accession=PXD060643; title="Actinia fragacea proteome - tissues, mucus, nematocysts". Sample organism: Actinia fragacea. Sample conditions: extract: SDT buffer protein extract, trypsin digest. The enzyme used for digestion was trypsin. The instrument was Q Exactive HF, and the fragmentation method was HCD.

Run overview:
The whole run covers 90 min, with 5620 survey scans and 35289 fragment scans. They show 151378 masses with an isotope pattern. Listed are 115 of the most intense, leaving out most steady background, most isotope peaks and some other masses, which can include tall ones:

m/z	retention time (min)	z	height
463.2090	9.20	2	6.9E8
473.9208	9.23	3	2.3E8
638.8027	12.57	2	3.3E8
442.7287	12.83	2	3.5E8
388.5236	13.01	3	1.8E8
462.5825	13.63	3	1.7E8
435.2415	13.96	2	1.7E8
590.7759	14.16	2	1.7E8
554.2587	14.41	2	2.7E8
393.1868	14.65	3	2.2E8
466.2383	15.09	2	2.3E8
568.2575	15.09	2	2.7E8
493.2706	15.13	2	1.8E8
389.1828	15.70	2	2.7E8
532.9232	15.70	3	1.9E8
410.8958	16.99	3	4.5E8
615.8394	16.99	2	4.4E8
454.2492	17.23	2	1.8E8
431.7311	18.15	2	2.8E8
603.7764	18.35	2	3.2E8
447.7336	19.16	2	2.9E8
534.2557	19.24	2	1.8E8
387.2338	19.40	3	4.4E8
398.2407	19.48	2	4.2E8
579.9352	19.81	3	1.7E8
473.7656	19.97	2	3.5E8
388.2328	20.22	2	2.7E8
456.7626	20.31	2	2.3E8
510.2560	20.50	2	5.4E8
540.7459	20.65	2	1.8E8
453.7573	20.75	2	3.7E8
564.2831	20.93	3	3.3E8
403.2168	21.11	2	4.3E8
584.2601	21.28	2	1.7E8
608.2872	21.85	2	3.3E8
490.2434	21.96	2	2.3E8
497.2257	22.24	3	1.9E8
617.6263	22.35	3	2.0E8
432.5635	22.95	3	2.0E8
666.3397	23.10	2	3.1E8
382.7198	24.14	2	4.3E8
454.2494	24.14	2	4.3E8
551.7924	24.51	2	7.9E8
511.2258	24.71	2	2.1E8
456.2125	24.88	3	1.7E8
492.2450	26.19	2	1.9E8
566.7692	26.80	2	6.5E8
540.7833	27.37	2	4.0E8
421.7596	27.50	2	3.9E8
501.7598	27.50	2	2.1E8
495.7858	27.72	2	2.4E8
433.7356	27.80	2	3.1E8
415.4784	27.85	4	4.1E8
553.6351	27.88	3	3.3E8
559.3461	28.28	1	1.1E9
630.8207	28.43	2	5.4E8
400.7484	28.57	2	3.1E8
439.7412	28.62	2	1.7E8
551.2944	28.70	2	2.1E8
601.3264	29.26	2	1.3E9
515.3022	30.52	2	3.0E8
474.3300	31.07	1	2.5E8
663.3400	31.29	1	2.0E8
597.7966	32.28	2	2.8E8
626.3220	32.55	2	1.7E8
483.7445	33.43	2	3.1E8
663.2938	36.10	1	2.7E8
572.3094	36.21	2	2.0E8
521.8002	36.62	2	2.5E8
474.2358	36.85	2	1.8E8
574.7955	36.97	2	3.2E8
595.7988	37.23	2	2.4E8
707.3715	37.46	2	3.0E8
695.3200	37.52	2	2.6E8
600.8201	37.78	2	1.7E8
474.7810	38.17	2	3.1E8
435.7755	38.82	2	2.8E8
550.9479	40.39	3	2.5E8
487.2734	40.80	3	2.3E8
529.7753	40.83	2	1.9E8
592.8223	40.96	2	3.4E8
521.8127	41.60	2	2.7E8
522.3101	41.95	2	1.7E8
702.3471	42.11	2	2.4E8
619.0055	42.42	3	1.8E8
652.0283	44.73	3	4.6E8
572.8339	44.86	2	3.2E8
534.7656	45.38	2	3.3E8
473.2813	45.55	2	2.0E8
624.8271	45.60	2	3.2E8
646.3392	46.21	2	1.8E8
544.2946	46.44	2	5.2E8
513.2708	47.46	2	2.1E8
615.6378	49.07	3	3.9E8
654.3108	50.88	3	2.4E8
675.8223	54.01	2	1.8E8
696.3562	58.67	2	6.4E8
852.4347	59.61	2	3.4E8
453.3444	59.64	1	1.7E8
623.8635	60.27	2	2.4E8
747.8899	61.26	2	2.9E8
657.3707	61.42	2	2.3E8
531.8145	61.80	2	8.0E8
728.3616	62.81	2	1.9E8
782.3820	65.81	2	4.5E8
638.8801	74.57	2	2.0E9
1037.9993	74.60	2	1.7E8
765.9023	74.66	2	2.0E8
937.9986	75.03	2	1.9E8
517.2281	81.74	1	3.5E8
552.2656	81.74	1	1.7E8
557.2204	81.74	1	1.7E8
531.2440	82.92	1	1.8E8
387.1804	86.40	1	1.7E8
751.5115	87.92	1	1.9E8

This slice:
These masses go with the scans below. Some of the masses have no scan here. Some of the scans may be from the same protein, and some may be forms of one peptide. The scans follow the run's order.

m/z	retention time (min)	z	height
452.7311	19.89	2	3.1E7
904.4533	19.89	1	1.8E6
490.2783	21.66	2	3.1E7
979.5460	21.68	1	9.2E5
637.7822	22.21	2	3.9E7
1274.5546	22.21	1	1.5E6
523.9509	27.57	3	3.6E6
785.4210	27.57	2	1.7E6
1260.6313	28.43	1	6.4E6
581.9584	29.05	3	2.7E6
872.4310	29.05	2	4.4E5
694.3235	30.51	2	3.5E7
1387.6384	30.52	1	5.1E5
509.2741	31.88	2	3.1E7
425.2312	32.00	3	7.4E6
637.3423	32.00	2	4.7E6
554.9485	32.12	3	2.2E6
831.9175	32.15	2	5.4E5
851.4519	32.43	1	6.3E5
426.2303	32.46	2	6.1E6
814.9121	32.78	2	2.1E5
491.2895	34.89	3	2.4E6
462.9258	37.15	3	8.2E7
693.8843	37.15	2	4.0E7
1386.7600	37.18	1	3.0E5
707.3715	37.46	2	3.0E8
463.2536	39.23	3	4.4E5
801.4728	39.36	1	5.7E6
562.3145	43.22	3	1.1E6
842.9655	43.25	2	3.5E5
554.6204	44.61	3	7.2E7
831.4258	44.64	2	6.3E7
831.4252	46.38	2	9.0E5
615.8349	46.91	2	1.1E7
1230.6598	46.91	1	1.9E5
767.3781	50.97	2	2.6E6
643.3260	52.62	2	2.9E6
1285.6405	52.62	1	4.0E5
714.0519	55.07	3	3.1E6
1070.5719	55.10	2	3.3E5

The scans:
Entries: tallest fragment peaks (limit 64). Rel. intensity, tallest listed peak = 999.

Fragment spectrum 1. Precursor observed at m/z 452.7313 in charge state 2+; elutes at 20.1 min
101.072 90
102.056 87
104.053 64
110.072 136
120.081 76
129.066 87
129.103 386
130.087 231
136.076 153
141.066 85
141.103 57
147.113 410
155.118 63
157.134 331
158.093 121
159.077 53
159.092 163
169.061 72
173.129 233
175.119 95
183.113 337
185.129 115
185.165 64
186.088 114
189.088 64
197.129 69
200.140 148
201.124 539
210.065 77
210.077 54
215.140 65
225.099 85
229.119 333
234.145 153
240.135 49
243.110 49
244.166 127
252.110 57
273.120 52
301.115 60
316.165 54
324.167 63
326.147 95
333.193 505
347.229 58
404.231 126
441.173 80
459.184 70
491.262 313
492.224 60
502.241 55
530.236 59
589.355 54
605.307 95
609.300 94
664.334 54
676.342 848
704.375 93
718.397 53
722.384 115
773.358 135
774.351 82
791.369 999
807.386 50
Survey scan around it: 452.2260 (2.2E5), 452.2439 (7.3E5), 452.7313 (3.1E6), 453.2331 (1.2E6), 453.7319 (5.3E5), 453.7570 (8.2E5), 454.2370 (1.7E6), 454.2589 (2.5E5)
Assigned peaks: y1 +K (147.113) | y2 +W (333.193) | y3 +A (404.231) | y4 +S (491.262) | y6 +GQ (676.342) | y7 +D (791.369) | b2 +LD (229.119) | y1-H2O (129.103) | y1-NH3 (130.087) | y2-NH3 (316.165) | y7-H2O (773.358) | y7-NH3 (774.351) | a2 (201.124) | internal SA-H2O (141.066) | internal GQ-CO (158.093) | internal SA (159.077) | internal GQ (186.088) | internal GQS (273.120) | internal DGQ (301.115) | Imm-Q (101.072) | Imm-W (159.092)
Shortlist:
1. LDGQSAWK (confidence 99%)
Source protein: Major antigen-like (LOC116302485, A0A6P8ILG1, Actinia tenebrosa)

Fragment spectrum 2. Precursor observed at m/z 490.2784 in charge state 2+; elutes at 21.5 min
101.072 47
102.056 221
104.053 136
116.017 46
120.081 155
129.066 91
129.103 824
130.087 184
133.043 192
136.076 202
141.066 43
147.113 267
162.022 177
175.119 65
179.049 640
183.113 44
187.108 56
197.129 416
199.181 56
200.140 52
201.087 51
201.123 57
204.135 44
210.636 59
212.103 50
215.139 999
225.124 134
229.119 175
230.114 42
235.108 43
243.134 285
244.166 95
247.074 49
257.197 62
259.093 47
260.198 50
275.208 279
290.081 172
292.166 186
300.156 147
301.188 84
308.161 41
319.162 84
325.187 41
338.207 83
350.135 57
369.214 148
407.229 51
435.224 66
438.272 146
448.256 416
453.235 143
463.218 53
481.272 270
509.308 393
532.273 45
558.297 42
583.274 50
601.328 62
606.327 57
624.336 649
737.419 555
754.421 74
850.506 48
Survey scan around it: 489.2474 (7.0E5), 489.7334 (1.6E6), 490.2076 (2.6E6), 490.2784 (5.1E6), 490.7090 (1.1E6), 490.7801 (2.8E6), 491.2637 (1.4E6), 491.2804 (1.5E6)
Assigned peaks: y1 +K (147.113) | y2 +K (275.208) | y3 +Y (438.272) | y4 +A (509.308) | y5 +D (624.336) | y6 +L (737.419) | y6^2 (369.214) | y7 +L (850.506) | b2 +EL (243.134) | y1-H2O (129.103) | y1-NH3 (130.087) | y2-H2O (257.197) | y5-H2O (606.327) | b2-H2O (225.124) | b3-H2O (338.207) | b4-H2O (453.235) | a1 (102.056) | a2 (215.139) | precursor-H2O^2 (481.272) | internal LD-CO (201.123) | internal LD (229.119) | internal AY (235.108) | internal YK (292.166) | internal LDA (300.156) | internal DAY (350.135) | internal LDAY (463.218) | Imm-Y (136.076)
Shortlist:
1. ELLDAYKK (confidence 99%)
Source protein: Major antigen-like (LOC116302485, A0A6P8ILG1, Actinia tenebrosa)

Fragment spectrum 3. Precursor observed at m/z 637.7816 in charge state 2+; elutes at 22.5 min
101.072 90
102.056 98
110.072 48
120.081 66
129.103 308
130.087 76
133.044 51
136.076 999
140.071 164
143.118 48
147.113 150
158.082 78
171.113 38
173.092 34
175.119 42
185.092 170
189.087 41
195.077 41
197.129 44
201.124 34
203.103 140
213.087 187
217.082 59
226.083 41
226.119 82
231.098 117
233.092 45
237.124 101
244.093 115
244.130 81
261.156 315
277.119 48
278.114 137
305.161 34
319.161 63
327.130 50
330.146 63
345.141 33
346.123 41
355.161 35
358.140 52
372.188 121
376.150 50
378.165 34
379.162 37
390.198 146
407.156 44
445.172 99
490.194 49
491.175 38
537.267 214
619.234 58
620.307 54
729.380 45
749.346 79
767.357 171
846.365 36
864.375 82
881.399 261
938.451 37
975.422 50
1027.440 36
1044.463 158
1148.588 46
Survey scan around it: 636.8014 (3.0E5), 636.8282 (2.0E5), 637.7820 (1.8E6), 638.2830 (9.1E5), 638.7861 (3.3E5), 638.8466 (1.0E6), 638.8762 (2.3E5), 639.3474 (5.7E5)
Assigned peaks: y1 +K (147.113) | y2 +N (261.156) | y3 +E (390.198) | y4 +F (537.267) | y6 +ET (767.357) | y7 +N (881.399) | y8 +Y (1044.463) | b2 +ET (231.098) | y1-H2O (129.103) | y1-NH3 (130.087) | y2-NH3 (244.130) | y3-H2O (372.188) | y5-H2O (620.307) | y6-H2O (749.346) | y7-NH3 (864.375) | y8-NH3 (1027.440) | b2-H2O (213.087) | b3-H2O (376.150) | b4-H2O (490.194) | b4-NH3 (491.175) | b5-H2O (619.234) | a1 (102.056) | a2 (203.103) | internal NE-H2O (226.083) | internal NE (244.093) | internal FE (277.119) | internal YN (278.114) | internal NET-H2O (327.130) | internal NET (345.141) | internal ETF (378.165) | internal TYN (379.162) | internal YNE (407.156) | Imm-F (120.081) | Imm-Y (136.076)
Shortlist:
1. ETYNETFENK (confidence 99%)
Source protein: Major antigen-like (LOC116302485, A0A6P8ILG1, Actinia tenebrosa)

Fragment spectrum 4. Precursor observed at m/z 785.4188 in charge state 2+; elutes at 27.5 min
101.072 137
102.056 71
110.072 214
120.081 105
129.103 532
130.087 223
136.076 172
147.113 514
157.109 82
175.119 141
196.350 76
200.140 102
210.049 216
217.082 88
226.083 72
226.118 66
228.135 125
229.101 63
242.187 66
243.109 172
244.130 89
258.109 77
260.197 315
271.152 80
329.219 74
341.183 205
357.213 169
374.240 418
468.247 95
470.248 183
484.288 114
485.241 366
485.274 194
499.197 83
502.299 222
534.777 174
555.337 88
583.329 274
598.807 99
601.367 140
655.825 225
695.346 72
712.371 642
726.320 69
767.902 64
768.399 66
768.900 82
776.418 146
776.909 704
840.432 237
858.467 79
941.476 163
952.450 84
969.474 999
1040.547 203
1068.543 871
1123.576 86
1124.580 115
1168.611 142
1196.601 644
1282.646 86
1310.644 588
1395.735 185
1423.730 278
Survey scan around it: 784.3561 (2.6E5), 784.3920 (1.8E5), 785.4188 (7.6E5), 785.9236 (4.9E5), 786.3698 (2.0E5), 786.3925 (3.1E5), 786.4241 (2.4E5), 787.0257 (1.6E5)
Assigned peaks: y1 +K (147.113) | y2 +L (260.197) | y3 +N (374.240) | y4 +Q (502.299) | y5 +V (601.367) | y7 +QE (858.467) | b2 +RN (271.152) | b4 +AQ (470.248) | b5 +L (583.329) | b6 +E (712.371) | b7 +Q (840.432) | b8 +E (969.474) | b8^2 (485.241) | b9 +V (1068.543) | b9^2 (534.777) | b10 +Q (1196.601) | b10^2 (598.807) | b11 +N (1310.644) | b11^2 (655.825) | b12 +L (1423.730) | y1-H2O (129.103) | y1-NH3 (130.087) | y2-H2O (242.187) | y3-NH3 (357.213) | y4-H2O (484.288) | y4-NH3 (485.274) | b6-NH3 (695.346) | b8-NH3 (952.450) | a5 (555.337) | a8 (941.476) | a9 (1040.547) | a10 (1168.611) | a11 (1282.646) | a12 (1395.735) | precursor-H2O^2 (776.418) | precursor-NH3^2 (776.909) | internal VQ-CO (200.140) | internal VQ (228.135) | internal QN (243.109) | internal EQ (258.109) | Imm-Q (101.072) | Imm-E (102.056)
Shortlist:
1. RNAQLEQEVQNLK (confidence 90%)
Source protein: Major antigen-like (LOC116302485, A0A6P8ILG1, Actinia tenebrosa)

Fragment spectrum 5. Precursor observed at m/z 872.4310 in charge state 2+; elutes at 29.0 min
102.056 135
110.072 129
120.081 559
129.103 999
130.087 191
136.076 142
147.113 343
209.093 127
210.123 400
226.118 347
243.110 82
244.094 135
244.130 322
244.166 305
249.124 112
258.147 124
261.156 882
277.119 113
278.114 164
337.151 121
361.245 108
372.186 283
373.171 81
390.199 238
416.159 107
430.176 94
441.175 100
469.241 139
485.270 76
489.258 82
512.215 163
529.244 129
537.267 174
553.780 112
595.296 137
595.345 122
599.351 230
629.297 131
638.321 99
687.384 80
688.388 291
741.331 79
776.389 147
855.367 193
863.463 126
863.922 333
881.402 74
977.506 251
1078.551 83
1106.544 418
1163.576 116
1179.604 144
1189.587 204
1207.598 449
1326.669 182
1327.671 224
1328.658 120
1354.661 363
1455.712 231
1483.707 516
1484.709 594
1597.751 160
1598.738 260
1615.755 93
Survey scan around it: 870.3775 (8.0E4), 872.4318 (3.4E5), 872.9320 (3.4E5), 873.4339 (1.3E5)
Compared with scan 3, the neutral mass is about 469.30 Da heavier. Shared peaks include scan 3's y1, y2, y3, y4 and y7.
Assigned peaks: y1 +K (147.113) | y2 +N (261.156) | y3 +E (390.199) | y4 +F (537.267) | y5 +T (638.321) | y7 +NE (881.402) | b5 (599.351) | b7 +TY (863.463) | b8 +N (977.506) | b8^2 (489.258) | b9 +E (1106.544) | b9^2 (553.780) | b10 +T (1207.598) | b11 +F (1354.661) | b12 +E (1483.707) | b13 +N (1597.751) | y1-H2O (129.103) | y1-NH3 (130.087) | y2-NH3 (244.130) | y3-H2O (372.186) | y3-NH3 (373.171) | b10-H2O (1189.587) | b10-H2O^2 (595.296) | a9 (1078.551) | a10 (1179.604) | a11 (1326.669) | a12 (1455.712) | precursor-NH3^2 (863.922) | internal NE (244.094) | internal TF (249.124) | internal FE (277.119) | internal YN (278.114) | Imm-E (102.056) | Imm-F (120.081) | Imm-Y (136.076) | a11 M+1 (1327.671) | b12 M+1 (1484.709)
Shortlist:
1. VTRLETYNETFENK (confidence 99%)
Source protein: Major antigen-like (LOC116302485, A0A6P8ILG1, Actinia tenebrosa)

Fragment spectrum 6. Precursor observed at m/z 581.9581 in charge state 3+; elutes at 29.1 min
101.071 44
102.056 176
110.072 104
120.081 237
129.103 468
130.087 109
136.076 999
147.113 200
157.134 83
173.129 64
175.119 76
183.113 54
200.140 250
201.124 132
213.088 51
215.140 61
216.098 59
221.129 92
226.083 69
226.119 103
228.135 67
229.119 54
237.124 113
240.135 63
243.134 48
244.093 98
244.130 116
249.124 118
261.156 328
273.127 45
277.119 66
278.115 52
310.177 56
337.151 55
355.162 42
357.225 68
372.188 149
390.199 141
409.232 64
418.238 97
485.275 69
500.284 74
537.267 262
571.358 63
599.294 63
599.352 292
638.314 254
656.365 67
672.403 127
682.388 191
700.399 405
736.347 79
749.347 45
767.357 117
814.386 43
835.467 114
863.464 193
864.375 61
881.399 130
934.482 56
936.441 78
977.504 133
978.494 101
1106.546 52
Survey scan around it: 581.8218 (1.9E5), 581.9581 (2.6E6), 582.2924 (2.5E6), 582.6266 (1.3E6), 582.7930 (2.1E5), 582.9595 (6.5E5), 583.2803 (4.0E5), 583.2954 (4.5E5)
Same neutral mass as scan 5, in a different charge state and at about the same time. Recurring here: scan 5's b8, b9, y1, y2, y3, y4, y5 and y7.
Assigned peaks: y1 +K (147.113) | y2 +N (261.156) | y3 +E (390.199) | y4 +F (537.267) | y5 +T (638.314) | y6 +E (767.357) | y7 +N (881.399) | b2 +VT (201.124) | b3 +R (357.225) | b5 +LE (599.352) | b6 +T (700.399) | b7 +Y (863.464) | b8 +N (977.504) | b9 +E (1106.546) | y1-H2O (129.103) | y1-NH3 (130.087) | y2-NH3 (244.130) | y3-H2O (372.188) | y6-H2O (749.347) | y7-NH3 (864.375) | y13-NH3^2 (814.386) | b2-H2O (183.113) | b6-H2O (682.388) | a2 (173.129) | a5 (571.358) | a6 (672.403) | a7 (835.467) | internal LE-CO (215.140) | internal NE-CO (216.098) | internal TF-CO (221.129) | internal NE-H2O (226.083) | internal LE (243.134) | internal NE (244.093) | internal TF (249.124) | internal FE (277.119) | internal YN (278.115) | internal TRLE (500.284) | Imm-E (102.056) | Imm-F (120.081) | Imm-Y (136.076)
Shortlist:
1. VTRLETYNETFENK (confidence 99%)
Source protein: Major antigen-like (LOC116302485, A0A6P8ILG1, Actinia tenebrosa)

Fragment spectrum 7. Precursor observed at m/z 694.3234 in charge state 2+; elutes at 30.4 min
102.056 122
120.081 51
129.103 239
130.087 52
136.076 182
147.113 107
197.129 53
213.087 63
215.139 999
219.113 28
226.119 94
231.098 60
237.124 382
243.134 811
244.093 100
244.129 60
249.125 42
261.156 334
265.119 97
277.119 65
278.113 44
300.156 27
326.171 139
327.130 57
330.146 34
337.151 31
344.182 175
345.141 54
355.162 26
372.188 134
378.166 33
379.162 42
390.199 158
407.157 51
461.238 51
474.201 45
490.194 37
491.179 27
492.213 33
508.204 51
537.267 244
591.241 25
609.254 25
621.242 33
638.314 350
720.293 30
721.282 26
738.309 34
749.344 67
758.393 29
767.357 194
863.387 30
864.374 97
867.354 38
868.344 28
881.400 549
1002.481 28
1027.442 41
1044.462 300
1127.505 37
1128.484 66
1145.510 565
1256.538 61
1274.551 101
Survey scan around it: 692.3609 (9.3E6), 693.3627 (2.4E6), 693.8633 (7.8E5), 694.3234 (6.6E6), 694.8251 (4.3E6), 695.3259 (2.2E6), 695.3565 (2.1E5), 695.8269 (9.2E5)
Relative to scan 3, the neutral mass is about 113.08 Da heavier. Recurring here: that scan's y1, y2, y3, y4, y6, y7 and y8. Shifted by that mass: that scan's b2 to 344.182 (b3 here).
Assigned peaks: y1 +K (147.113) | y2 +N (261.156) | y3 +E (390.199) | y4 +F (537.267) | y5 +T (638.314) | y6 +E (767.357) | y7 +N (881.400) | y8 +Y (1044.462) | y9 +T (1145.510) | y10 +E (1274.551) | b2 +LE (243.134) | b3 +T (344.182) | y1-H2O (129.103) | y1-NH3 (130.087) | y2-NH3 (244.129) | y3-H2O (372.188) | y6-H2O (749.344) | y7-H2O (863.387) | y7-NH3 (864.374) | y8-NH3 (1027.442) | y9-NH3 (1128.484) | y10-H2O (1256.538) | b3-H2O (326.171) | a2 (215.139) | internal ET-H2O (213.087) | internal ET (231.098) | internal TY-CO (237.124) | internal NE (244.093) | internal TF (249.125) | internal TY (265.119) | internal FE (277.119) | internal YN (278.113) | internal NET-H2O (327.130) | internal NET (345.141) | internal ETF (378.166) | internal TYN (379.162) | internal YNE (407.157) | internal NETF (492.213) | internal ETYN (508.204) | Imm-E (102.056) | Imm-F (120.081) | Imm-Y (136.076)
Shortlist:
1. LETYNETFENK (confidence 99%)
Source protein: Major antigen-like (LOC116302485, A0A6P8ILG1, Actinia tenebrosa)

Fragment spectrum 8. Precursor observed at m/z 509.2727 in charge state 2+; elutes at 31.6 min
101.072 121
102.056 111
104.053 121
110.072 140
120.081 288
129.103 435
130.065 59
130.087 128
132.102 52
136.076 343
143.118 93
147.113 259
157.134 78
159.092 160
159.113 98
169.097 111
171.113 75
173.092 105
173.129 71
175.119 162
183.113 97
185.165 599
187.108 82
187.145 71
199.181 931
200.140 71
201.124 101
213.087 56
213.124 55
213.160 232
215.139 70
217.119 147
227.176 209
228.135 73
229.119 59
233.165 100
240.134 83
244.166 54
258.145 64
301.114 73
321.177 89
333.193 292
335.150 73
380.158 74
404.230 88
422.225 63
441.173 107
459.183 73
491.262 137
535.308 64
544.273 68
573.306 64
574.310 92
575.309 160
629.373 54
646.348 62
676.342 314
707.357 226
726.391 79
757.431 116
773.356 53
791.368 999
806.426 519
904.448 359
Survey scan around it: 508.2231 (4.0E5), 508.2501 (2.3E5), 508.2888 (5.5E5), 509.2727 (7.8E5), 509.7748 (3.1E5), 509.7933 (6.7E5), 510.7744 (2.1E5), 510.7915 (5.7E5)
Relative to scan 1, the neutral mass is about 113.08 Da heavier. The peaks in common include that scan's y1, y2, y3, y4, y6 and y7.
Assigned peaks: y1 +K (147.113) | y2 +W (333.193) | y3 +A (404.230) | y4 +S (491.262) | y6 +GQ (676.342) | y7 +D (791.368) | y8 +L (904.448) | b2 +IL (227.176) | y1-H2O (129.103) | y1-NH3 (130.087) | y7-H2O (773.356) | a2 (199.181) | internal DGQ (301.114) | Imm-Q (101.072) | Imm-W (159.092)
Shortlist:
1. ILDGQSAWK (confidence 99%)
Source protein: Major antigen-like (LOC116302485, A0A6P8ILG1, Actinia tenebrosa)

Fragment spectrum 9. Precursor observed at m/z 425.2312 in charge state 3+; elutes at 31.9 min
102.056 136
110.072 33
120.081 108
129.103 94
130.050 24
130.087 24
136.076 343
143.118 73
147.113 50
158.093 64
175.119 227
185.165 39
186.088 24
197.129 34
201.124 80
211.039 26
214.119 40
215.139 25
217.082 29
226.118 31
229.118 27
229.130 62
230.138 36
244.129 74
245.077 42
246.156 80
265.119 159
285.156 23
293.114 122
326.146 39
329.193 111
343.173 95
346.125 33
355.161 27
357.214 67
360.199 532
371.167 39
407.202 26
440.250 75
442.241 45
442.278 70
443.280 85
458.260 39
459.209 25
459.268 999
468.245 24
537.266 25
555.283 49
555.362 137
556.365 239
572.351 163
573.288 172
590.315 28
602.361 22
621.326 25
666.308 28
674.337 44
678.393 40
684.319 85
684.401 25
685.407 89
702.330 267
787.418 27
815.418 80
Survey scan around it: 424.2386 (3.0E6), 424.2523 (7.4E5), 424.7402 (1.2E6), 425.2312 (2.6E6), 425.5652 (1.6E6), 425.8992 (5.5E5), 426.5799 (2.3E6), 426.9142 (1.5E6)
Assigned peaks: y1 +R (175.119) | y2 +A (246.156) | y3 +N (360.199) | y4 +V (459.268) | y4^2 (230.138) | y5 +I (572.351) | b2 +KD (244.129) | b3 +L (357.214) | b4 +T (458.260) | b5 +D (573.288) | b6 +E (702.330) | b7 +I (815.418) | y1-NH3 (158.093) | y2-NH3 (229.130) | y3-NH3 (343.173) | y4-NH3 (442.241) | b2-H2O (226.118) | b4-H2O (440.250) | b5-H2O (555.283) | b6-H2O (684.319) | a6 (674.337) | a7 (787.418) | internal NA (186.088) | internal LT-H2O (197.129) | internal DL-CO (201.124) | internal VN (214.119) | internal LT (215.139) | internal TD (217.082) | internal DL (229.118) | internal DE (245.077) | internal VNA (285.156) | internal TDE (346.125) | internal LTDE (459.209) | Imm-E (102.056)
Shortlist:
1. KDLTDEIVNAR (confidence 99%)
Source protein: Major antigen-like (LOC116302485, A0A6P8ILG1, Actinia tenebrosa)

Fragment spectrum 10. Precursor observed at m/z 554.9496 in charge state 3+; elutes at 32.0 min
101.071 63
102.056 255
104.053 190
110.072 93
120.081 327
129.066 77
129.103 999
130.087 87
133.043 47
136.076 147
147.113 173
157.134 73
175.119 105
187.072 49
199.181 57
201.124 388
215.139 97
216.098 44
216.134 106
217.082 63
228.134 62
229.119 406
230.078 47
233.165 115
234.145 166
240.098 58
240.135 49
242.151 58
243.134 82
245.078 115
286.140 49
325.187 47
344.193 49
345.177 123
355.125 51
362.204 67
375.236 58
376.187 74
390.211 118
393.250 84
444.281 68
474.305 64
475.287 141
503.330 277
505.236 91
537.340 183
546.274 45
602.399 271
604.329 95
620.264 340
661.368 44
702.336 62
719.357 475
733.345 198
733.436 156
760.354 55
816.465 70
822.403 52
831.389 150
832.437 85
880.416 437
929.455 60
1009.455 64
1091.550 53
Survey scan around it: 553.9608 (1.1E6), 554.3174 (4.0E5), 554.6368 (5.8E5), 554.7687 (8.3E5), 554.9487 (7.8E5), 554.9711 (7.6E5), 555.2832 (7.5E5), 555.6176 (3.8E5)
Assigned peaks: y1 +K (147.113) | y2 +S (234.145) | y3 +Q (362.204) | y4 +L (475.287) | y5 +E (604.329) | y6 +N(deam) (719.357) | y7 +L (832.437) | b6 (760.354) | b7 +A (831.389) | y1-H2O (129.103) | y1-NH3 (130.087) | y2-H2O (216.134) | y3-H2O (344.193) | y3-NH3 (345.177) | y6-NH3 (702.336) | Imm-Q (101.071) | Imm-E (102.056) | Imm-M (104.053)
Shortlist:
1. IKEMEEALN(deam)ELQSK (confidence 98%)
Source protein: Major antigen-like (LOC116302485, A0A6P8ILG1, Actinia tenebrosa)

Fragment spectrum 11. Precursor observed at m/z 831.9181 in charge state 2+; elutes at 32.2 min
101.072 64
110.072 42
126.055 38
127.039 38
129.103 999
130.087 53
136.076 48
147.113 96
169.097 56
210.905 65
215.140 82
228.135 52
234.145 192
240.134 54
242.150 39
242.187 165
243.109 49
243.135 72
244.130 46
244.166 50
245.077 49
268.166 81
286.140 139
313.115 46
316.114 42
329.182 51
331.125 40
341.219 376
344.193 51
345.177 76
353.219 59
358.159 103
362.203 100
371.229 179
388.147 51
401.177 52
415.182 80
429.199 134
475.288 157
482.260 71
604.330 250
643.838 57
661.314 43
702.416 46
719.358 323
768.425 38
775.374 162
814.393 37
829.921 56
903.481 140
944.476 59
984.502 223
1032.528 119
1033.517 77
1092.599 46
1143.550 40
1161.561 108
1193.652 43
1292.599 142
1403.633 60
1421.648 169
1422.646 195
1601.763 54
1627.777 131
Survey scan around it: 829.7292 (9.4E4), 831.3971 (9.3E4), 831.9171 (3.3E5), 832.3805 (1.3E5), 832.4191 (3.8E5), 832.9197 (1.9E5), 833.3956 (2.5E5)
Same neutral mass as scan 10, in a different charge state and at about the same time. Recurring here: that scan's y1, y2, y3, y4, y5 and y6.
Assigned peaks: y1 +K (147.113) | y2 +S (234.145) | y3 +Q (362.203) | y4 +L (475.288) | y5 +E (604.330) | y6 +N(deam) (719.358) | y8 +AL (903.481) | y9 +E (1032.528) | y10 +E (1161.561) | y11 +M (1292.599) | y12 +E (1421.648) | y13^2 +K (775.374) | b2 +IK (242.187) | b3 +E (371.229) | b8 (944.476) | y1-H2O (129.103) | y1-NH3 (130.087) | y3-H2O (344.193) | y3-NH3 (345.177) | y10-H2O (1143.550) | y12-H2O (1403.633) | b3-H2O (353.219) | internal LQS (329.182) | internal LN(deam)E (358.159) | internal EALN(deam) (429.199) | Imm-Q (101.072) | y12 M+1 (1422.646)
Shortlist:
1. IKEMEEALN(deam)ELQSK (confidence 99%)
Source protein: Major antigen-like (LOC116302485, A0A6P8ILG1, Actinia tenebrosa)

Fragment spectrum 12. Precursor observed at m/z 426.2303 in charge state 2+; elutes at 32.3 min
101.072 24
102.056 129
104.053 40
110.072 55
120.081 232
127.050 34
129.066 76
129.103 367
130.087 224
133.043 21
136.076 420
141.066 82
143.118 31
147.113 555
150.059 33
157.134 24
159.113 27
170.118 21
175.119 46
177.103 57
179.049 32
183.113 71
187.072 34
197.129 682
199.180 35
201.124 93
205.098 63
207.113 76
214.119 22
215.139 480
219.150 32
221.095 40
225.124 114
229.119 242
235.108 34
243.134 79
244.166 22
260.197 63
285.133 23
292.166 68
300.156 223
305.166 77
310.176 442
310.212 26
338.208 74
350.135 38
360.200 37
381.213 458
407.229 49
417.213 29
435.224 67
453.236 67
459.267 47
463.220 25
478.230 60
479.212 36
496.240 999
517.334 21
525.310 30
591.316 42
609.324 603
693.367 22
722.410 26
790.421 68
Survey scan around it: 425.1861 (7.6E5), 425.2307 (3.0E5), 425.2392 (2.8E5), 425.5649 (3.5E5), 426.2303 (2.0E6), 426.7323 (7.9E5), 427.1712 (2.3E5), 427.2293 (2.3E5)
Relative to scan 2, this peptide measures about 128.10 Da lighter. Recurring here: that scan's b2 and y1. Shifted by that mass, divided by the ion's charge: that scan's y3 to 310.176 (y2 here), y4 to 381.213 (y3 here), y5 to 496.240 (y4 here), y6 to 609.324 (y5 here), y6^2 to 305.166 (y5^2 here).
Assigned peaks: y1 +K (147.113) | y2 +Y (310.176) | y3 +A (381.213) | y4 +D (496.240) | y5 +L (609.324) | y5^2 (305.166) | y6 +L (722.410) | b2 +EL (243.134) | y1-H2O (129.103) | y1-NH3 (130.087) | y2-H2O (292.166) | y4-H2O (478.230) | y4-NH3 (479.212) | y5-H2O (591.316) | b2-H2O (225.124) | b3-H2O (338.208) | b4-H2O (453.236) | a1 (102.056) | a2 (215.139) | internal DA (187.072) | internal LD-CO (201.124) | internal AY-CO (207.113) | internal LD (229.119) | internal AY (235.108) | internal LDA (300.156) | internal DAY (350.135) | internal LDAY (463.220) | Imm-Y (136.076)
Shortlist:
1. ELLDAYK (confidence 99%)
Source protein: Major antigen-like (LOC116302485, A0A6P8ILG1, Actinia tenebrosa)

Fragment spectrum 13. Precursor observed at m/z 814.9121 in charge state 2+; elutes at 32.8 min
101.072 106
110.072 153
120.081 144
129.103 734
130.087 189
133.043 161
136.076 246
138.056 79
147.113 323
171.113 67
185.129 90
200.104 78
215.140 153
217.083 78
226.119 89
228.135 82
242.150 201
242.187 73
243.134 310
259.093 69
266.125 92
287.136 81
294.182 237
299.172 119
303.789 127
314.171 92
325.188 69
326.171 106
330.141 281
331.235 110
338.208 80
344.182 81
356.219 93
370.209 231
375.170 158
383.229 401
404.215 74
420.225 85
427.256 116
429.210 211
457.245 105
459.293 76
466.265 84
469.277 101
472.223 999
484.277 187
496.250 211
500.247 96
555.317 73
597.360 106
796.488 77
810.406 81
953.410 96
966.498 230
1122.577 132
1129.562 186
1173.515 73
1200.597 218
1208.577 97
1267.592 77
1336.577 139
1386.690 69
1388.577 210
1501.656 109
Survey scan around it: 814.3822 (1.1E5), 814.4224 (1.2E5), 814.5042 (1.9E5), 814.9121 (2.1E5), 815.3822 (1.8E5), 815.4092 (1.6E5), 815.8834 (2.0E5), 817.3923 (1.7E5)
Compared with scan 7, the neutral mass is about 241.18 Da heavier. Recurring here: that scan's b2, b3 and y1. Shifted by that mass: that scan's y7 to 1122.577 (y9 here), y9 to 1386.690 (y11 here).
Assigned peaks: y1 +K (147.113) | y9 (1122.577) | y11 +TY (1386.690) | b2 +LE (243.134) | b3 +T (344.182) | y1-H2O (129.103) | y1-NH3 (130.087) | y2-H2O (242.187) | b3-H2O (326.171) | a2 (215.140) | Imm-F (120.081) | Imm-Y (136.076)
Shortlist:
1. LETYNETFENKIK (confidence 90%)
Source protein: Major antigen-like (LOC116302485, A0A6P8ILG1, Actinia tenebrosa)

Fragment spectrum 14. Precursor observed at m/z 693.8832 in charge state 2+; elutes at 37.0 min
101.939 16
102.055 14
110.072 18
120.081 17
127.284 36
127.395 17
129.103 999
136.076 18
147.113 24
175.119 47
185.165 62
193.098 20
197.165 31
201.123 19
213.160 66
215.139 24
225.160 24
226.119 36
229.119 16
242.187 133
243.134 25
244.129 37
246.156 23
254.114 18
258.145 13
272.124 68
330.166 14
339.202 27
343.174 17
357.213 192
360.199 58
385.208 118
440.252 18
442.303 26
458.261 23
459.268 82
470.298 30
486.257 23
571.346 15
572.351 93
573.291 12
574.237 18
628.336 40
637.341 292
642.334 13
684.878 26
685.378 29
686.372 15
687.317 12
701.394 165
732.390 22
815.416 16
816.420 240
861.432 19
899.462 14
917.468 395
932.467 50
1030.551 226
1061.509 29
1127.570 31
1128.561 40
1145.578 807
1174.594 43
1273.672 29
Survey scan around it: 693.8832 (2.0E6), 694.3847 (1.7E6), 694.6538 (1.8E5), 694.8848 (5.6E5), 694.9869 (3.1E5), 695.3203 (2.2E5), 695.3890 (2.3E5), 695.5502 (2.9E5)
Against scan 9, this peptide measures about 113.08 Da heavier. Shared peaks include that scan's y1, y2, y3, y4 and y5. Shifted by that mass: that scan's b2 to 357.213 (b3 here), b3 to 470.298 (b4 here), b4 to 571.346 (b5 here), b5 to 686.372 (b6 here), b6 to 815.416 (b7 here).
Assigned peaks: y1 +R (175.119) | y2 +A (246.156) | y3 +N (360.199) | y4 +V (459.268) | y5 +I (572.351) | y6 +E (701.394) | y7 +D (816.420) | y8 +T (917.468) | y9 +L (1030.551) | y10 +D (1145.578) | y10^2 (573.291) | y11 +K (1273.672) | y11^2 (637.341) | b2 +IK (242.187) | b3 +D (357.213) | b4 +L (470.298) | b5 +T (571.346) | b6 +D (686.372) | b7 +E (815.416) | y3-NH3 (343.174) | y8-H2O (899.462) | y10-H2O (1127.570) | y10-NH3 (1128.561) | y11-H2O^2 (628.336) | b2-NH3 (225.160) | b3-H2O (339.202) | a4 (442.303) | precursor-H2O^2 (684.878) | internal IV-CO (185.165) | internal DL-CO (201.123) | internal IV (213.160) | internal LT (215.139) | internal DL (229.119) | internal EI (243.134) | internal KD (244.129) | internal DLT (330.166) | internal KDLT (458.261) | Imm-E (102.055) | precursor-H2O^2 M+1 (685.378)
Shortlist:
1. IKDLTDEIVNAR (confidence 99%)
Source protein: Major antigen-like (LOC116302485, A0A6P8ILG1, Actinia tenebrosa)

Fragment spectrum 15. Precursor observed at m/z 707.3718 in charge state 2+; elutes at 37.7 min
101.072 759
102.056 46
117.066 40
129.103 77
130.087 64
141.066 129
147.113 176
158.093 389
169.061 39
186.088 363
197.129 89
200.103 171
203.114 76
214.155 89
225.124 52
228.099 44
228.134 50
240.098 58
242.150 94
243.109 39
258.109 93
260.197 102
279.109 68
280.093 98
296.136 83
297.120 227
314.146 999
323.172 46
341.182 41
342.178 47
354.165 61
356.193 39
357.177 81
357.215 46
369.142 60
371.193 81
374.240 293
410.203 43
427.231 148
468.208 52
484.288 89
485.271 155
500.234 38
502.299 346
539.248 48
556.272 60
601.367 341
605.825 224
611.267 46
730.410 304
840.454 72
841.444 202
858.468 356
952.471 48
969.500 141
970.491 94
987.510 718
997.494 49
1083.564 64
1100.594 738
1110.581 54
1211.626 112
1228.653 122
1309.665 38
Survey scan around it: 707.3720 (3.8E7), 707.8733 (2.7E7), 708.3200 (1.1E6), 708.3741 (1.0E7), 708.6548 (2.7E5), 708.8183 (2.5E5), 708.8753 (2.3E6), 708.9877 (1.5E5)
Compared with scan 4, this peptide measures about 156.09 Da lighter. Recurring here: scan 4's y1, y2, y3, y4, y5 and y7. Moved by the same mass: that scan's b4 to 314.146 (b3 here), b5 to 427.231 (b4 here), b6 to 556.272 (b5 here).
Assigned peaks: y1 +K (147.113) | y2 +L (260.197) | y3 +N (374.240) | y4 +Q (502.299) | y5 +V (601.367) | y6 +E (730.410) | y7 +Q (858.468) | y8 +E (987.510) | y9 +L (1100.594) | y10 +Q (1228.653) | b2 +NA (186.088) | b3 +Q (314.146) | b4 +L (427.231) | b5 +E (556.272) | y1-H2O (129.103) | y1-NH3 (130.087) | y3-NH3 (357.215) | y4-H2O (484.288) | y4-NH3 (485.271) | y7-H2O (840.454) | y7-NH3 (841.444) | y8-H2O (969.500) | y8-NH3 (970.491) | y9-NH3 (1083.564) | y10-NH3 (1211.626) | y10-H2O^2 (605.825) | b2-NH3 (169.061) | b3-H2O (296.136) | b3-NH3 (297.120) | b4-NH3 (410.203) | b5-NH3 (539.248) | a2 (158.093) | internal AQ (200.103) | internal QL-CO (214.155) | internal VQ (228.134) | internal EQ-H2O (240.098) | internal QL (242.150) | internal QN (243.109) | internal EQ (258.109) | internal VQN (342.178) | internal QNL (356.193) | internal QEV (357.177) | internal QLE (371.193) | internal LEQE (500.234) | Imm-Q (101.072) | Imm-E (102.056)
Shortlist:
1. NAQLEQEVQNLK (confidence 99%)
Source protein: Major antigen-like (LOC116302485, A0A6P8ILG1, Actinia tenebrosa)

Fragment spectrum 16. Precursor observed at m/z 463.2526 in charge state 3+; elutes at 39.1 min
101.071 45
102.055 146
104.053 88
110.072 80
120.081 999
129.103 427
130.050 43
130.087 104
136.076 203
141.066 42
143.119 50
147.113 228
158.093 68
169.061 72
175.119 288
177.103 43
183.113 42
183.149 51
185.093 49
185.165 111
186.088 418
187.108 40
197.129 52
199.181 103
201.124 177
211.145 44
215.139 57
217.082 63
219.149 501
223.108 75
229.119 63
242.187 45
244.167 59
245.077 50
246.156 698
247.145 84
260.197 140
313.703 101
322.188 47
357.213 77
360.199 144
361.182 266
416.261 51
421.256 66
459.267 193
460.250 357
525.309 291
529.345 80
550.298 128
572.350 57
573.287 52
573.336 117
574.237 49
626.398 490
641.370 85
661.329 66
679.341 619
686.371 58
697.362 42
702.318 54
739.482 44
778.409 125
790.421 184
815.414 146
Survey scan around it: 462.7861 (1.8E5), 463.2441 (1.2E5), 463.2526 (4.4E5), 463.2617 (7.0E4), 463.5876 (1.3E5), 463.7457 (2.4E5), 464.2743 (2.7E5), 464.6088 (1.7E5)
Compared with scan 14, the neutral mass is about 0.98 Da heavier. Recurring here: that scan's b2, b3, b6, b7, y1 and y2. Shifted by that mass: scan 14's y3 to 361.182, y4 to 460.250, y5 to 573.336.
Assigned peaks: y1 +R (175.119) | y2 +A (246.156) | y3 +N(deam) (361.182) | y4 +V (460.250) | y5 +I (573.336) | b2 +IK (242.187) | b3 +D (357.213) | b6 +LTD (686.371) | b7 +E (815.414) | y1-NH3 (158.093) | Imm-E (102.055)
Shortlist:
1. IKDLTDEIVN(deam)AR (confidence 98%)
Source protein: Major antigen-like (LOC116302485, A0A6P8ILG1, Actinia tenebrosa)

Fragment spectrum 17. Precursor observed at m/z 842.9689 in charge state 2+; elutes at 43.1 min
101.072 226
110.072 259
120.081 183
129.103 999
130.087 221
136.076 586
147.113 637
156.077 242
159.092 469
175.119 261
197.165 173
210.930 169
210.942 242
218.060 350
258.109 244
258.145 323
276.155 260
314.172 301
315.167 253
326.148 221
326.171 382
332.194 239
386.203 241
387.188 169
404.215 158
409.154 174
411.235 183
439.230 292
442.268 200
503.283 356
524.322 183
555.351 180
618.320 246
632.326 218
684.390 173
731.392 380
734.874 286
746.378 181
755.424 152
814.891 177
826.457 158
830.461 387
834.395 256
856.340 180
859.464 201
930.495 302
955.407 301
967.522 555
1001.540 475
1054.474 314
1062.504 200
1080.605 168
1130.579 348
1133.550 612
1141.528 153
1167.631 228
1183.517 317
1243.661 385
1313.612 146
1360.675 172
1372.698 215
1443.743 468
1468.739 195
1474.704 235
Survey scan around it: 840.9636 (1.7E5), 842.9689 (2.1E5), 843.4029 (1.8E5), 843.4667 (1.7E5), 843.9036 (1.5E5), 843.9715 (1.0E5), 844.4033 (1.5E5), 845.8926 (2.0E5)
Assigned peaks: y1 +K (147.113) | y3 +NA (332.194) | y6 +SAQ (618.320) | y7 +Q (746.378) | y8 +L (859.464) | y9 +A (930.495) | y10 +A (1001.540) | y11 +E (1130.579) | y12 +L (1243.661) | y13 +E (1372.698) | y14 +A (1443.743) | b4 (442.268) | b5 +L (555.351) | b6 +E (684.390) | b7 +A (755.424) | b8 +A (826.457) | y1-H2O (129.103) | y1-NH3 (130.087) | y3-NH3 (315.167) | internal IAE (314.172) | Imm-Q (101.072)
Shortlist:
1. KIAELEAALQSAQNAK (confidence 99%)
Source protein: Major antigen-like (LOC116302485, A0A6P8ILG1, Actinia tenebrosa)
Probably co-isolated: GC(cam)WDSIHVVEVQEK, charge 2, m/z 843.40; its peaks: b2 (218.060) | y2 (276.155) | y3 (404.215) | y4 (503.283) | y5 (632.326) | y6 (731.392) | y7 (830.461) | b7 (856.340) | b8 (955.407) | y8 (967.522) | b9 (1054.474) | y9 (1080.605) | y10 (1167.631) | b10 (1183.517) | y12 (1468.739)

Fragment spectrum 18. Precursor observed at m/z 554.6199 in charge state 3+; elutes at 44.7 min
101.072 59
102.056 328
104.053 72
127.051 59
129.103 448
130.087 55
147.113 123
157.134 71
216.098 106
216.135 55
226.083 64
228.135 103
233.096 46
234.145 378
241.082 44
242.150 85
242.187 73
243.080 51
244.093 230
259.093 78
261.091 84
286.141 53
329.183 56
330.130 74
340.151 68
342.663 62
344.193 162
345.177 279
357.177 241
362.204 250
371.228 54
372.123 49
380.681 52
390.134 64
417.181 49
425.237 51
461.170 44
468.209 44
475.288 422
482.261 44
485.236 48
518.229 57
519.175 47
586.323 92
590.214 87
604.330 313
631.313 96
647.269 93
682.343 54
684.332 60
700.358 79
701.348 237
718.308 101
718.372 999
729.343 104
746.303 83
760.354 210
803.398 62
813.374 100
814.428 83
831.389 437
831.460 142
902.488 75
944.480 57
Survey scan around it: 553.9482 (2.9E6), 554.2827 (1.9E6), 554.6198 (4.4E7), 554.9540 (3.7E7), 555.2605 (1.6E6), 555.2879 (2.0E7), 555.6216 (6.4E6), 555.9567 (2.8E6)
Relative to scan 11, the neutral mass is about 0.98 Da lighter. The peaks in common include scan 11's b2, b3, b8, y1, y2, y3, y4 and y5. Moved by the same mass: that scan's y6 to 718.372, y8 to 902.488.
Assigned peaks: y1 +K (147.113) | y2 +S (234.145) | y3 +Q (362.204) | y4 +L (475.288) | y5 +E (604.330) | y6 +N (718.372) | y7 +L (831.460) | y8 +A (902.488) | b2 +IK (242.187) | b3 +E (371.228) | b5 +ME (631.313) | b6 +E (760.354) | b6^2 (380.681) | b7 +A (831.389) | b8 +L (944.480) | y1-H2O (129.103) | y1-NH3 (130.087) | y2-H2O (216.135) | y3-H2O (344.193) | y3-NH3 (345.177) | y5-H2O (586.323) | y6-H2O (700.358) | y6-NH3 (701.348) | y7-NH3 (814.428) | b7-H2O (813.374) | a7 (803.398) | internal QS (216.098) | internal NE-H2O (226.083) | internal LN (228.135) | internal EM-CO (233.096) | internal EE-H2O (241.082) | internal LQ (242.150) | internal EM-H2O (243.080) | internal NE (244.093) | internal EE (259.093) | internal EM (261.091) | internal LQS (329.183) | internal EEA (330.130) | internal LNE (357.177) | internal EME-H2O (372.123) | internal EME (390.134) | internal MEEA (461.170) | internal NELQ (485.236) | internal KEME (518.229) | internal EMEE (519.175) | Imm-Q (101.072) | Imm-E (102.056) | Imm-M (104.053)
Shortlist:
1. IKEMEEALNELQSK (confidence 99%)
Source protein: Major antigen-like (LOC116302485, A0A6P8ILG1, Actinia tenebrosa)

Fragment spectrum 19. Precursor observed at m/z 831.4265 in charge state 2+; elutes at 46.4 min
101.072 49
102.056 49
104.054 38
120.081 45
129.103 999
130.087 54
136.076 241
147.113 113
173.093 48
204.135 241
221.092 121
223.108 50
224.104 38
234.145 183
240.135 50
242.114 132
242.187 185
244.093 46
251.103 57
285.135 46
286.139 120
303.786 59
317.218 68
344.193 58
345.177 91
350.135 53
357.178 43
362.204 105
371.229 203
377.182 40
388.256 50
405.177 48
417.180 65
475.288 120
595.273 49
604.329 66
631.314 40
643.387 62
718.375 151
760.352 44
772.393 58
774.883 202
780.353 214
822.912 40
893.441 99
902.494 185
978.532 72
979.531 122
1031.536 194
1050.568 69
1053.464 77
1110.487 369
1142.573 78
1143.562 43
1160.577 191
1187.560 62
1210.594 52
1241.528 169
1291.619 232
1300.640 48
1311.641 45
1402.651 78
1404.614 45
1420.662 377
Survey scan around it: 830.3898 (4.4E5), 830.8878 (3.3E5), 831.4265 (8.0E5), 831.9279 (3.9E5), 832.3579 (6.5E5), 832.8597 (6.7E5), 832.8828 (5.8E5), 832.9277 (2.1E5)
The same neutral mass as scan 18, in a different charge state, but 2 min later. Shared peaks include scan 18's b6, y1, y2, y3, y4, y5, y6 and y8.
Assigned peaks: y1 +K (147.113) | y2 +S (234.145) | y3 +Q (362.204) | y4 +L (475.288) | y5 +E (604.329) | y6 +N (718.375) | y8 +AL (902.494) | y9 +E (1031.536) | y10 +E (1160.577) | y11 +M (1291.619) | y12 +E (1420.662) | y13^2 +K (774.883) | b2 +IK (242.187) | b3 +E (371.229) | b5 +ME (631.314) | b6 +E (760.352) | b10 (1187.560) | b11 +L (1300.640) | y1-H2O (129.103) | y1-NH3 (130.087) | y3-H2O (344.193) | y3-NH3 (345.177) | y10-H2O (1142.573) | y10-NH3 (1143.562) | y12-H2O (1402.651) | precursor-NH3^2 (822.912) | internal NE (244.093) | internal LNE (357.178) | Imm-Q (101.072) | Imm-E (102.056) | Imm-M (104.054)
Shortlist:
1. IKEMEEALNELQSK (confidence 99%)
Source protein: Major antigen-like (LOC116302485, A0A6P8ILG1, Actinia tenebrosa)
Probably co-isolated: ATSYMGC(cam)IGQDEFGK, charge 2, m/z 832.36; its peaks: b2 (173.093) | y2 (204.135) | y5 (595.273) | y7 (780.353) | y8 (893.441) | y9 (1053.464) | y10 (1110.487) | y11 (1241.528)

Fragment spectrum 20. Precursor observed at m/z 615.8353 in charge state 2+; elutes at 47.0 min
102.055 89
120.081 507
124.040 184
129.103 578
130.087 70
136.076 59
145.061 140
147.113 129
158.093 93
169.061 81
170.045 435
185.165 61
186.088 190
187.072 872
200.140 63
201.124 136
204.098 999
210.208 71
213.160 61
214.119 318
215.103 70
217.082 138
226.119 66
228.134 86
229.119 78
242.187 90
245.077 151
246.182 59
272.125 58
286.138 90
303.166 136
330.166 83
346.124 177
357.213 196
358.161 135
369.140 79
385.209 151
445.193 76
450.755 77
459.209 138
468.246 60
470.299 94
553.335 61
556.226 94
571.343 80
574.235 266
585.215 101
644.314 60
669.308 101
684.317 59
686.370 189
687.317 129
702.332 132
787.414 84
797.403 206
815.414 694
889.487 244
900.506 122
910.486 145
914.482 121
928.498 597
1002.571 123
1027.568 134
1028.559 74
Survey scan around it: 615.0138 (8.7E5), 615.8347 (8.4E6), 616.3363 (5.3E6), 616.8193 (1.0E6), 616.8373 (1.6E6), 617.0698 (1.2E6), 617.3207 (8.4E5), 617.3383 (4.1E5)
Against scan 14, the neutral mass is about 156.10 Da lighter. Recurring here: scan 14's b2, b3, b4, b5, b6 and b7. Moved by the same mass: scan 14's y3 to 204.098 (y2 here), y4 to 303.166 (y3 here).
Assigned peaks: y2 +NA (204.098) | y3 +V (303.166) | b2 +IK (242.187) | b3 +D (357.213) | b4 +L (470.299) | b5 +T (571.343) | b6 +D (686.370) | b7 +E (815.414) | b8 +I (928.498) | b9 +V (1027.568) | y2-H2O (186.088) | y2-NH3 (187.072) | y3-NH3 (286.138) | b5-H2O (553.335) | b7-H2O (797.403) | b8-H2O (910.486) | a7 (787.414) | a8 (900.506) | internal IV-CO (185.165) | internal DL-CO (201.124) | internal IV (213.160) | internal VN (214.119) | internal TD (217.082) | internal DL (229.119) | internal DE (245.077) | internal DLT (330.166) | internal TDE (346.124) | internal DEI (358.161) | internal DLTD (445.193) | internal LTDE (459.209) | Imm-E (102.055)
Shortlist:
1. IKDLTDEIVNA (confidence 99%)
Source protein: Major antigen-like (LOC116302485, A0A6P8ILG1, Actinia tenebrosa)

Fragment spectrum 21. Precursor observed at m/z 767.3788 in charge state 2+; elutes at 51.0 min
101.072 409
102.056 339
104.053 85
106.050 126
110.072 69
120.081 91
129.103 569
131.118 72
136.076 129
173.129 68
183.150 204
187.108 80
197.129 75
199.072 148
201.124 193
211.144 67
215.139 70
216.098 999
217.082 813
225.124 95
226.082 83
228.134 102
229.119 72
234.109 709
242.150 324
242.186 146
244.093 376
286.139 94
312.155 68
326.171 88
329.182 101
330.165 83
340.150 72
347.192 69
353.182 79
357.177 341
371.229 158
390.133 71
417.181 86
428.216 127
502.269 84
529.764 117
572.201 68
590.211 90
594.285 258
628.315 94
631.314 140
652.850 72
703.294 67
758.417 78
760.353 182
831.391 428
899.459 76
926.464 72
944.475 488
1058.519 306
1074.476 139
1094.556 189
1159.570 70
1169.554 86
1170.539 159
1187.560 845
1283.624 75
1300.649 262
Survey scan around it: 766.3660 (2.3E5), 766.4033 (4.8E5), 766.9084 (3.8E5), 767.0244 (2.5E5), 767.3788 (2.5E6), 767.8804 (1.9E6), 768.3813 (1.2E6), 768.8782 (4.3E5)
Compared with scan 18, this peptide measures about 128.09 Da lighter. Recurring here: that scan's b2, b3, b5, b6, b7 and b8. Shifted by that mass: that scan's y2 to 106.050 (y1 here), y3 to 234.109 (y2 here), y4 to 347.192 (y3 here).
Assigned peaks: y1 +S (106.050) | y2 +Q (234.109) | y3 +L (347.192) | b2 +IK (242.186) | b3 +E (371.229) | b4 +M (502.269) | b5 +E (631.314) | b6 +E (760.353) | b7 +A (831.391) | b8 +L (944.475) | b9 +N (1058.519) | b9^2 (529.764) | b10 +E (1187.560) | b10^2 (594.285) | b11 +L (1300.649) | y2-H2O (216.098) | y2-NH3 (217.082) | y3-H2O (329.182) | y3-NH3 (330.165) | b8-H2O (926.464) | b10-H2O (1169.554) | b10-NH3 (1170.539) | b11-NH3 (1283.624) | a10 (1159.570) | internal NE-H2O (226.082) | internal LN (228.134) | internal LQ (242.150) | internal NE (244.093) | internal LNE (357.177) | internal EME (390.133) | internal EALN (428.216) | Imm-Q (101.072) | Imm-E (102.056) | Imm-M (104.053)
Shortlist:
1. IKEMEEALNELQS (confidence 99%)
Source protein: Major antigen-like (LOC116302485, A0A6P8ILG1, Actinia tenebrosa)

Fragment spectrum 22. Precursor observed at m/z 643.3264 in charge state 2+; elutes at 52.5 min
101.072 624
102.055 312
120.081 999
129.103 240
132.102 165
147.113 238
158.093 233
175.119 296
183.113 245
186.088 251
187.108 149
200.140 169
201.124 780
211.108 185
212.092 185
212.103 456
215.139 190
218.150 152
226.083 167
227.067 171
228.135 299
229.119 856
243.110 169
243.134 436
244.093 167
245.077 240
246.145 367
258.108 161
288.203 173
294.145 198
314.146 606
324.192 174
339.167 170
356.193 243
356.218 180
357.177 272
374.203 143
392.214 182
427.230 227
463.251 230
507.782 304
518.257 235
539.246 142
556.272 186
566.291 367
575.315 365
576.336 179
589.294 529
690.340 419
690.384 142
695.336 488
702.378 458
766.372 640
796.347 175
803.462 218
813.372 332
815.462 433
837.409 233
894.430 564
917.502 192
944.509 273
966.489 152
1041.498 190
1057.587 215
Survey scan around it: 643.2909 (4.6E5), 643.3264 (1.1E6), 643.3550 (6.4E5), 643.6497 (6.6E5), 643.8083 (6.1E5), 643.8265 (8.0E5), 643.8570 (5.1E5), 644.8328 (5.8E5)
Against scan 15, this peptide measures about 128.09 Da lighter. Recurring here: scan 15's b2, b3, b4 and b5. Moved by the same mass: that scan's y2 to 132.102 (y1 here), y3 to 246.145 (y2 here), y4 to 374.203 (y3 here).
Assigned peaks: y1 +L (132.102) | y2 +N (246.145) | y3 +Q (374.203) | b2 +NA (186.088) | b3 +Q (314.146) | b4 +L (427.230) | b5 +E (556.272) | b7 +QE (813.372) | y2-H2O (228.135) | y2-NH3 (229.119) | y3-H2O (356.193) | y3-NH3 (357.177) | b5-NH3 (539.246) | b7-NH3 (796.347) | b8-H2O (894.430) | a2 (158.093) | Imm-Q (101.072) | Imm-E (102.055)
Shortlist:
1. NAQLEQEVQNL (confidence 99%)
Source protein: Major antigen-like (LOC116302485, A0A6P8ILG1, Actinia tenebrosa)

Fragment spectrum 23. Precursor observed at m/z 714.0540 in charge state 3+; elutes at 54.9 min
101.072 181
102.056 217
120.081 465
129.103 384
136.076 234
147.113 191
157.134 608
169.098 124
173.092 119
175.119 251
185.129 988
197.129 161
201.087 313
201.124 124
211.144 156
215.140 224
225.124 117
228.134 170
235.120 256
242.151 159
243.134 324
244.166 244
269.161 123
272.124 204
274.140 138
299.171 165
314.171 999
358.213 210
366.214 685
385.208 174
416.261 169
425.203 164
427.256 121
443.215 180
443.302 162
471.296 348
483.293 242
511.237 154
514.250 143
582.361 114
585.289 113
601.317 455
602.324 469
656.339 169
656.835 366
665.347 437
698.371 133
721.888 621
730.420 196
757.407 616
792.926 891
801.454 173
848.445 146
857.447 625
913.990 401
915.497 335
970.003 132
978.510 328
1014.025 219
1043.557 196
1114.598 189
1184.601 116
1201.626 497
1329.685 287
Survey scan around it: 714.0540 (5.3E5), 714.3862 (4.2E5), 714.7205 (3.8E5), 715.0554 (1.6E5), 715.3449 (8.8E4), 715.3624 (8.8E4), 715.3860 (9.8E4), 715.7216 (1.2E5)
Assigned peaks: y1 +R (175.119) | y3 +LQ (416.261) | y5 +GE (602.324) | y6 +K (730.420) | y7 +A (801.454) | y8 +N (915.497) | y9 +Q (1043.557) | y10 +A (1114.598) | y11 +S (1201.626) | y11^2 (601.317) | y12 +Q (1329.685) | y12^2 (665.347) | y13^2 +L (721.888) | y14^2 +A (757.407) | y15^2 +A (792.926) | y16^2 +E (857.447) | y17^2 +L (913.990) | y18^2 +E (978.510) | y19^2 +A (1014.025) | b2 +IA (185.129) | b3 +E (314.171) | b4 +L (427.256) | b7 +EAA (698.371) | y11-NH3 (1184.601) | y12-H2O^2 (656.339) | y12-NH3^2 (656.835) | y16-H2O^2 (848.445) | y18-NH3^2 (970.003) | a2 (157.134) | internal AE-CO (173.092) | internal AE (201.087) | internal EL-CO (215.140) | internal EL-H2O (225.124) | internal LQ (242.151) | internal EL (243.134) | internal EAA (272.124) | internal LEAA (385.208) | internal AELE (443.215) | Imm-Q (101.072) | Imm-E (102.056)
Shortlist:
1. IAELEAALQSAQNAKGELQR (confidence 99%)
Source protein: Major antigen-like (LOC116302485, A0A6P8ILG1, Actinia tenebrosa)

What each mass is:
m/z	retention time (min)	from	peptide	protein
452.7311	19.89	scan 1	LDGQSAWK	Major antigen-like (A0A6P8ILG1)
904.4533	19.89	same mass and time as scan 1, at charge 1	LDGQSAWK	Major antigen-like (A0A6P8ILG1)
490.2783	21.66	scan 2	ELLDAYKK	Major antigen-like (A0A6P8ILG1)
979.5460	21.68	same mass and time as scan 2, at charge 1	ELLDAYKK	Major antigen-like (A0A6P8ILG1)
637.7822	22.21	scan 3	ETYNETFENK	Major antigen-like (A0A6P8ILG1)
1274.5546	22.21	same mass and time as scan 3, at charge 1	ETYNETFENK	Major antigen-like (A0A6P8ILG1)
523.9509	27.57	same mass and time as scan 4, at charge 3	RNAQLEQEVQNLK	Major antigen-like (A0A6P8ILG1)
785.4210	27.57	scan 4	RNAQLEQEVQNLK	Major antigen-like (A0A6P8ILG1)
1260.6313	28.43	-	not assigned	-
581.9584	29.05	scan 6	VTRLETYNETFENK	Major antigen-like (A0A6P8ILG1)
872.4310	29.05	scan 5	VTRLETYNETFENK	Major antigen-like (A0A6P8ILG1)
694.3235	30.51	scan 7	LETYNETFENK	Major antigen-like (A0A6P8ILG1)
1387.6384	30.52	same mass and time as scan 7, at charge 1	LETYNETFENK	Major antigen-like (A0A6P8ILG1)
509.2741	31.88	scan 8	ILDGQSAWK	Major antigen-like (A0A6P8ILG1)
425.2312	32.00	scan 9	KDLTDEIVNAR	Major antigen-like (A0A6P8ILG1)
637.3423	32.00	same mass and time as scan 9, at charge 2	KDLTDEIVNAR	Major antigen-like (A0A6P8ILG1)
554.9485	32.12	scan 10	IKEMEEALN(deam)ELQSK	Major antigen-like (A0A6P8ILG1)
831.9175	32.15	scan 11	IKEMEEALN(deam)ELQSK	Major antigen-like (A0A6P8ILG1)
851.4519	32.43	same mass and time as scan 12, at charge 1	ELLDAYK	Major antigen-like (A0A6P8ILG1)
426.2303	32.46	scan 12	ELLDAYK	Major antigen-like (A0A6P8ILG1)
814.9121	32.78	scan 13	LETYNETFENKIK	Major antigen-like (A0A6P8ILG1)
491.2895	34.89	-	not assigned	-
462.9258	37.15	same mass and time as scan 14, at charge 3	IKDLTDEIVNAR	Major antigen-like (A0A6P8ILG1)
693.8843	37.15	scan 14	IKDLTDEIVNAR	Major antigen-like (A0A6P8ILG1)
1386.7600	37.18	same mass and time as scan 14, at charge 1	IKDLTDEIVNAR	Major antigen-like (A0A6P8ILG1)
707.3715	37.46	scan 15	NAQLEQEVQNLK	Major antigen-like (A0A6P8ILG1)
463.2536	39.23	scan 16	IKDLTDEIVN(deam)AR	Major antigen-like (A0A6P8ILG1)
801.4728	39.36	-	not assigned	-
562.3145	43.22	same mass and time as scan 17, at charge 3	KIAELEAALQSAQNAK	Major antigen-like (A0A6P8ILG1)
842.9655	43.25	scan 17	KIAELEAALQSAQNAK	Major antigen-like (A0A6P8ILG1)
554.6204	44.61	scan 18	IKEMEEALNELQSK	Major antigen-like (A0A6P8ILG1)
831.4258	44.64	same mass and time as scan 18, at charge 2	IKEMEEALNELQSK	Major antigen-like (A0A6P8ILG1)
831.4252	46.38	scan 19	IKEMEEALNELQSK	Major antigen-like (A0A6P8ILG1)
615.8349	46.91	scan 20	IKDLTDEIVNA	Major antigen-like (A0A6P8ILG1)
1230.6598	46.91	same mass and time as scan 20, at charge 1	IKDLTDEIVNA	Major antigen-like (A0A6P8ILG1)
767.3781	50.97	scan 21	IKEMEEALNELQS	Major antigen-like (A0A6P8ILG1)
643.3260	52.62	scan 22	NAQLEQEVQNL	Major antigen-like (A0A6P8ILG1)
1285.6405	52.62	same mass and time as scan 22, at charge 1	NAQLEQEVQNL	Major antigen-like (A0A6P8ILG1)
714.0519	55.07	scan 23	IAELEAALQSAQNAKGELQR	Major antigen-like (A0A6P8ILG1)
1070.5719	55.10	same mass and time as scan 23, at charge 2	IAELEAALQSAQNAKGELQR	Major antigen-like (A0A6P8ILG1)

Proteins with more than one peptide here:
- Scans 1, 2, 3, 4, 5, 6, 7, 8, 9, 10, 11, 12, 13, 14, 15, 16, 17, 18, 19, 20, 21, 22 and 23: 18 peptides of Major antigen-like (LOC116302485, A0A6P8ILG1, Actinia tenebrosa). These scans cover residues 2096-2104, 2108-2121, 2135-2147, 2150-2175 and 2198-2225 of its 2835 residues.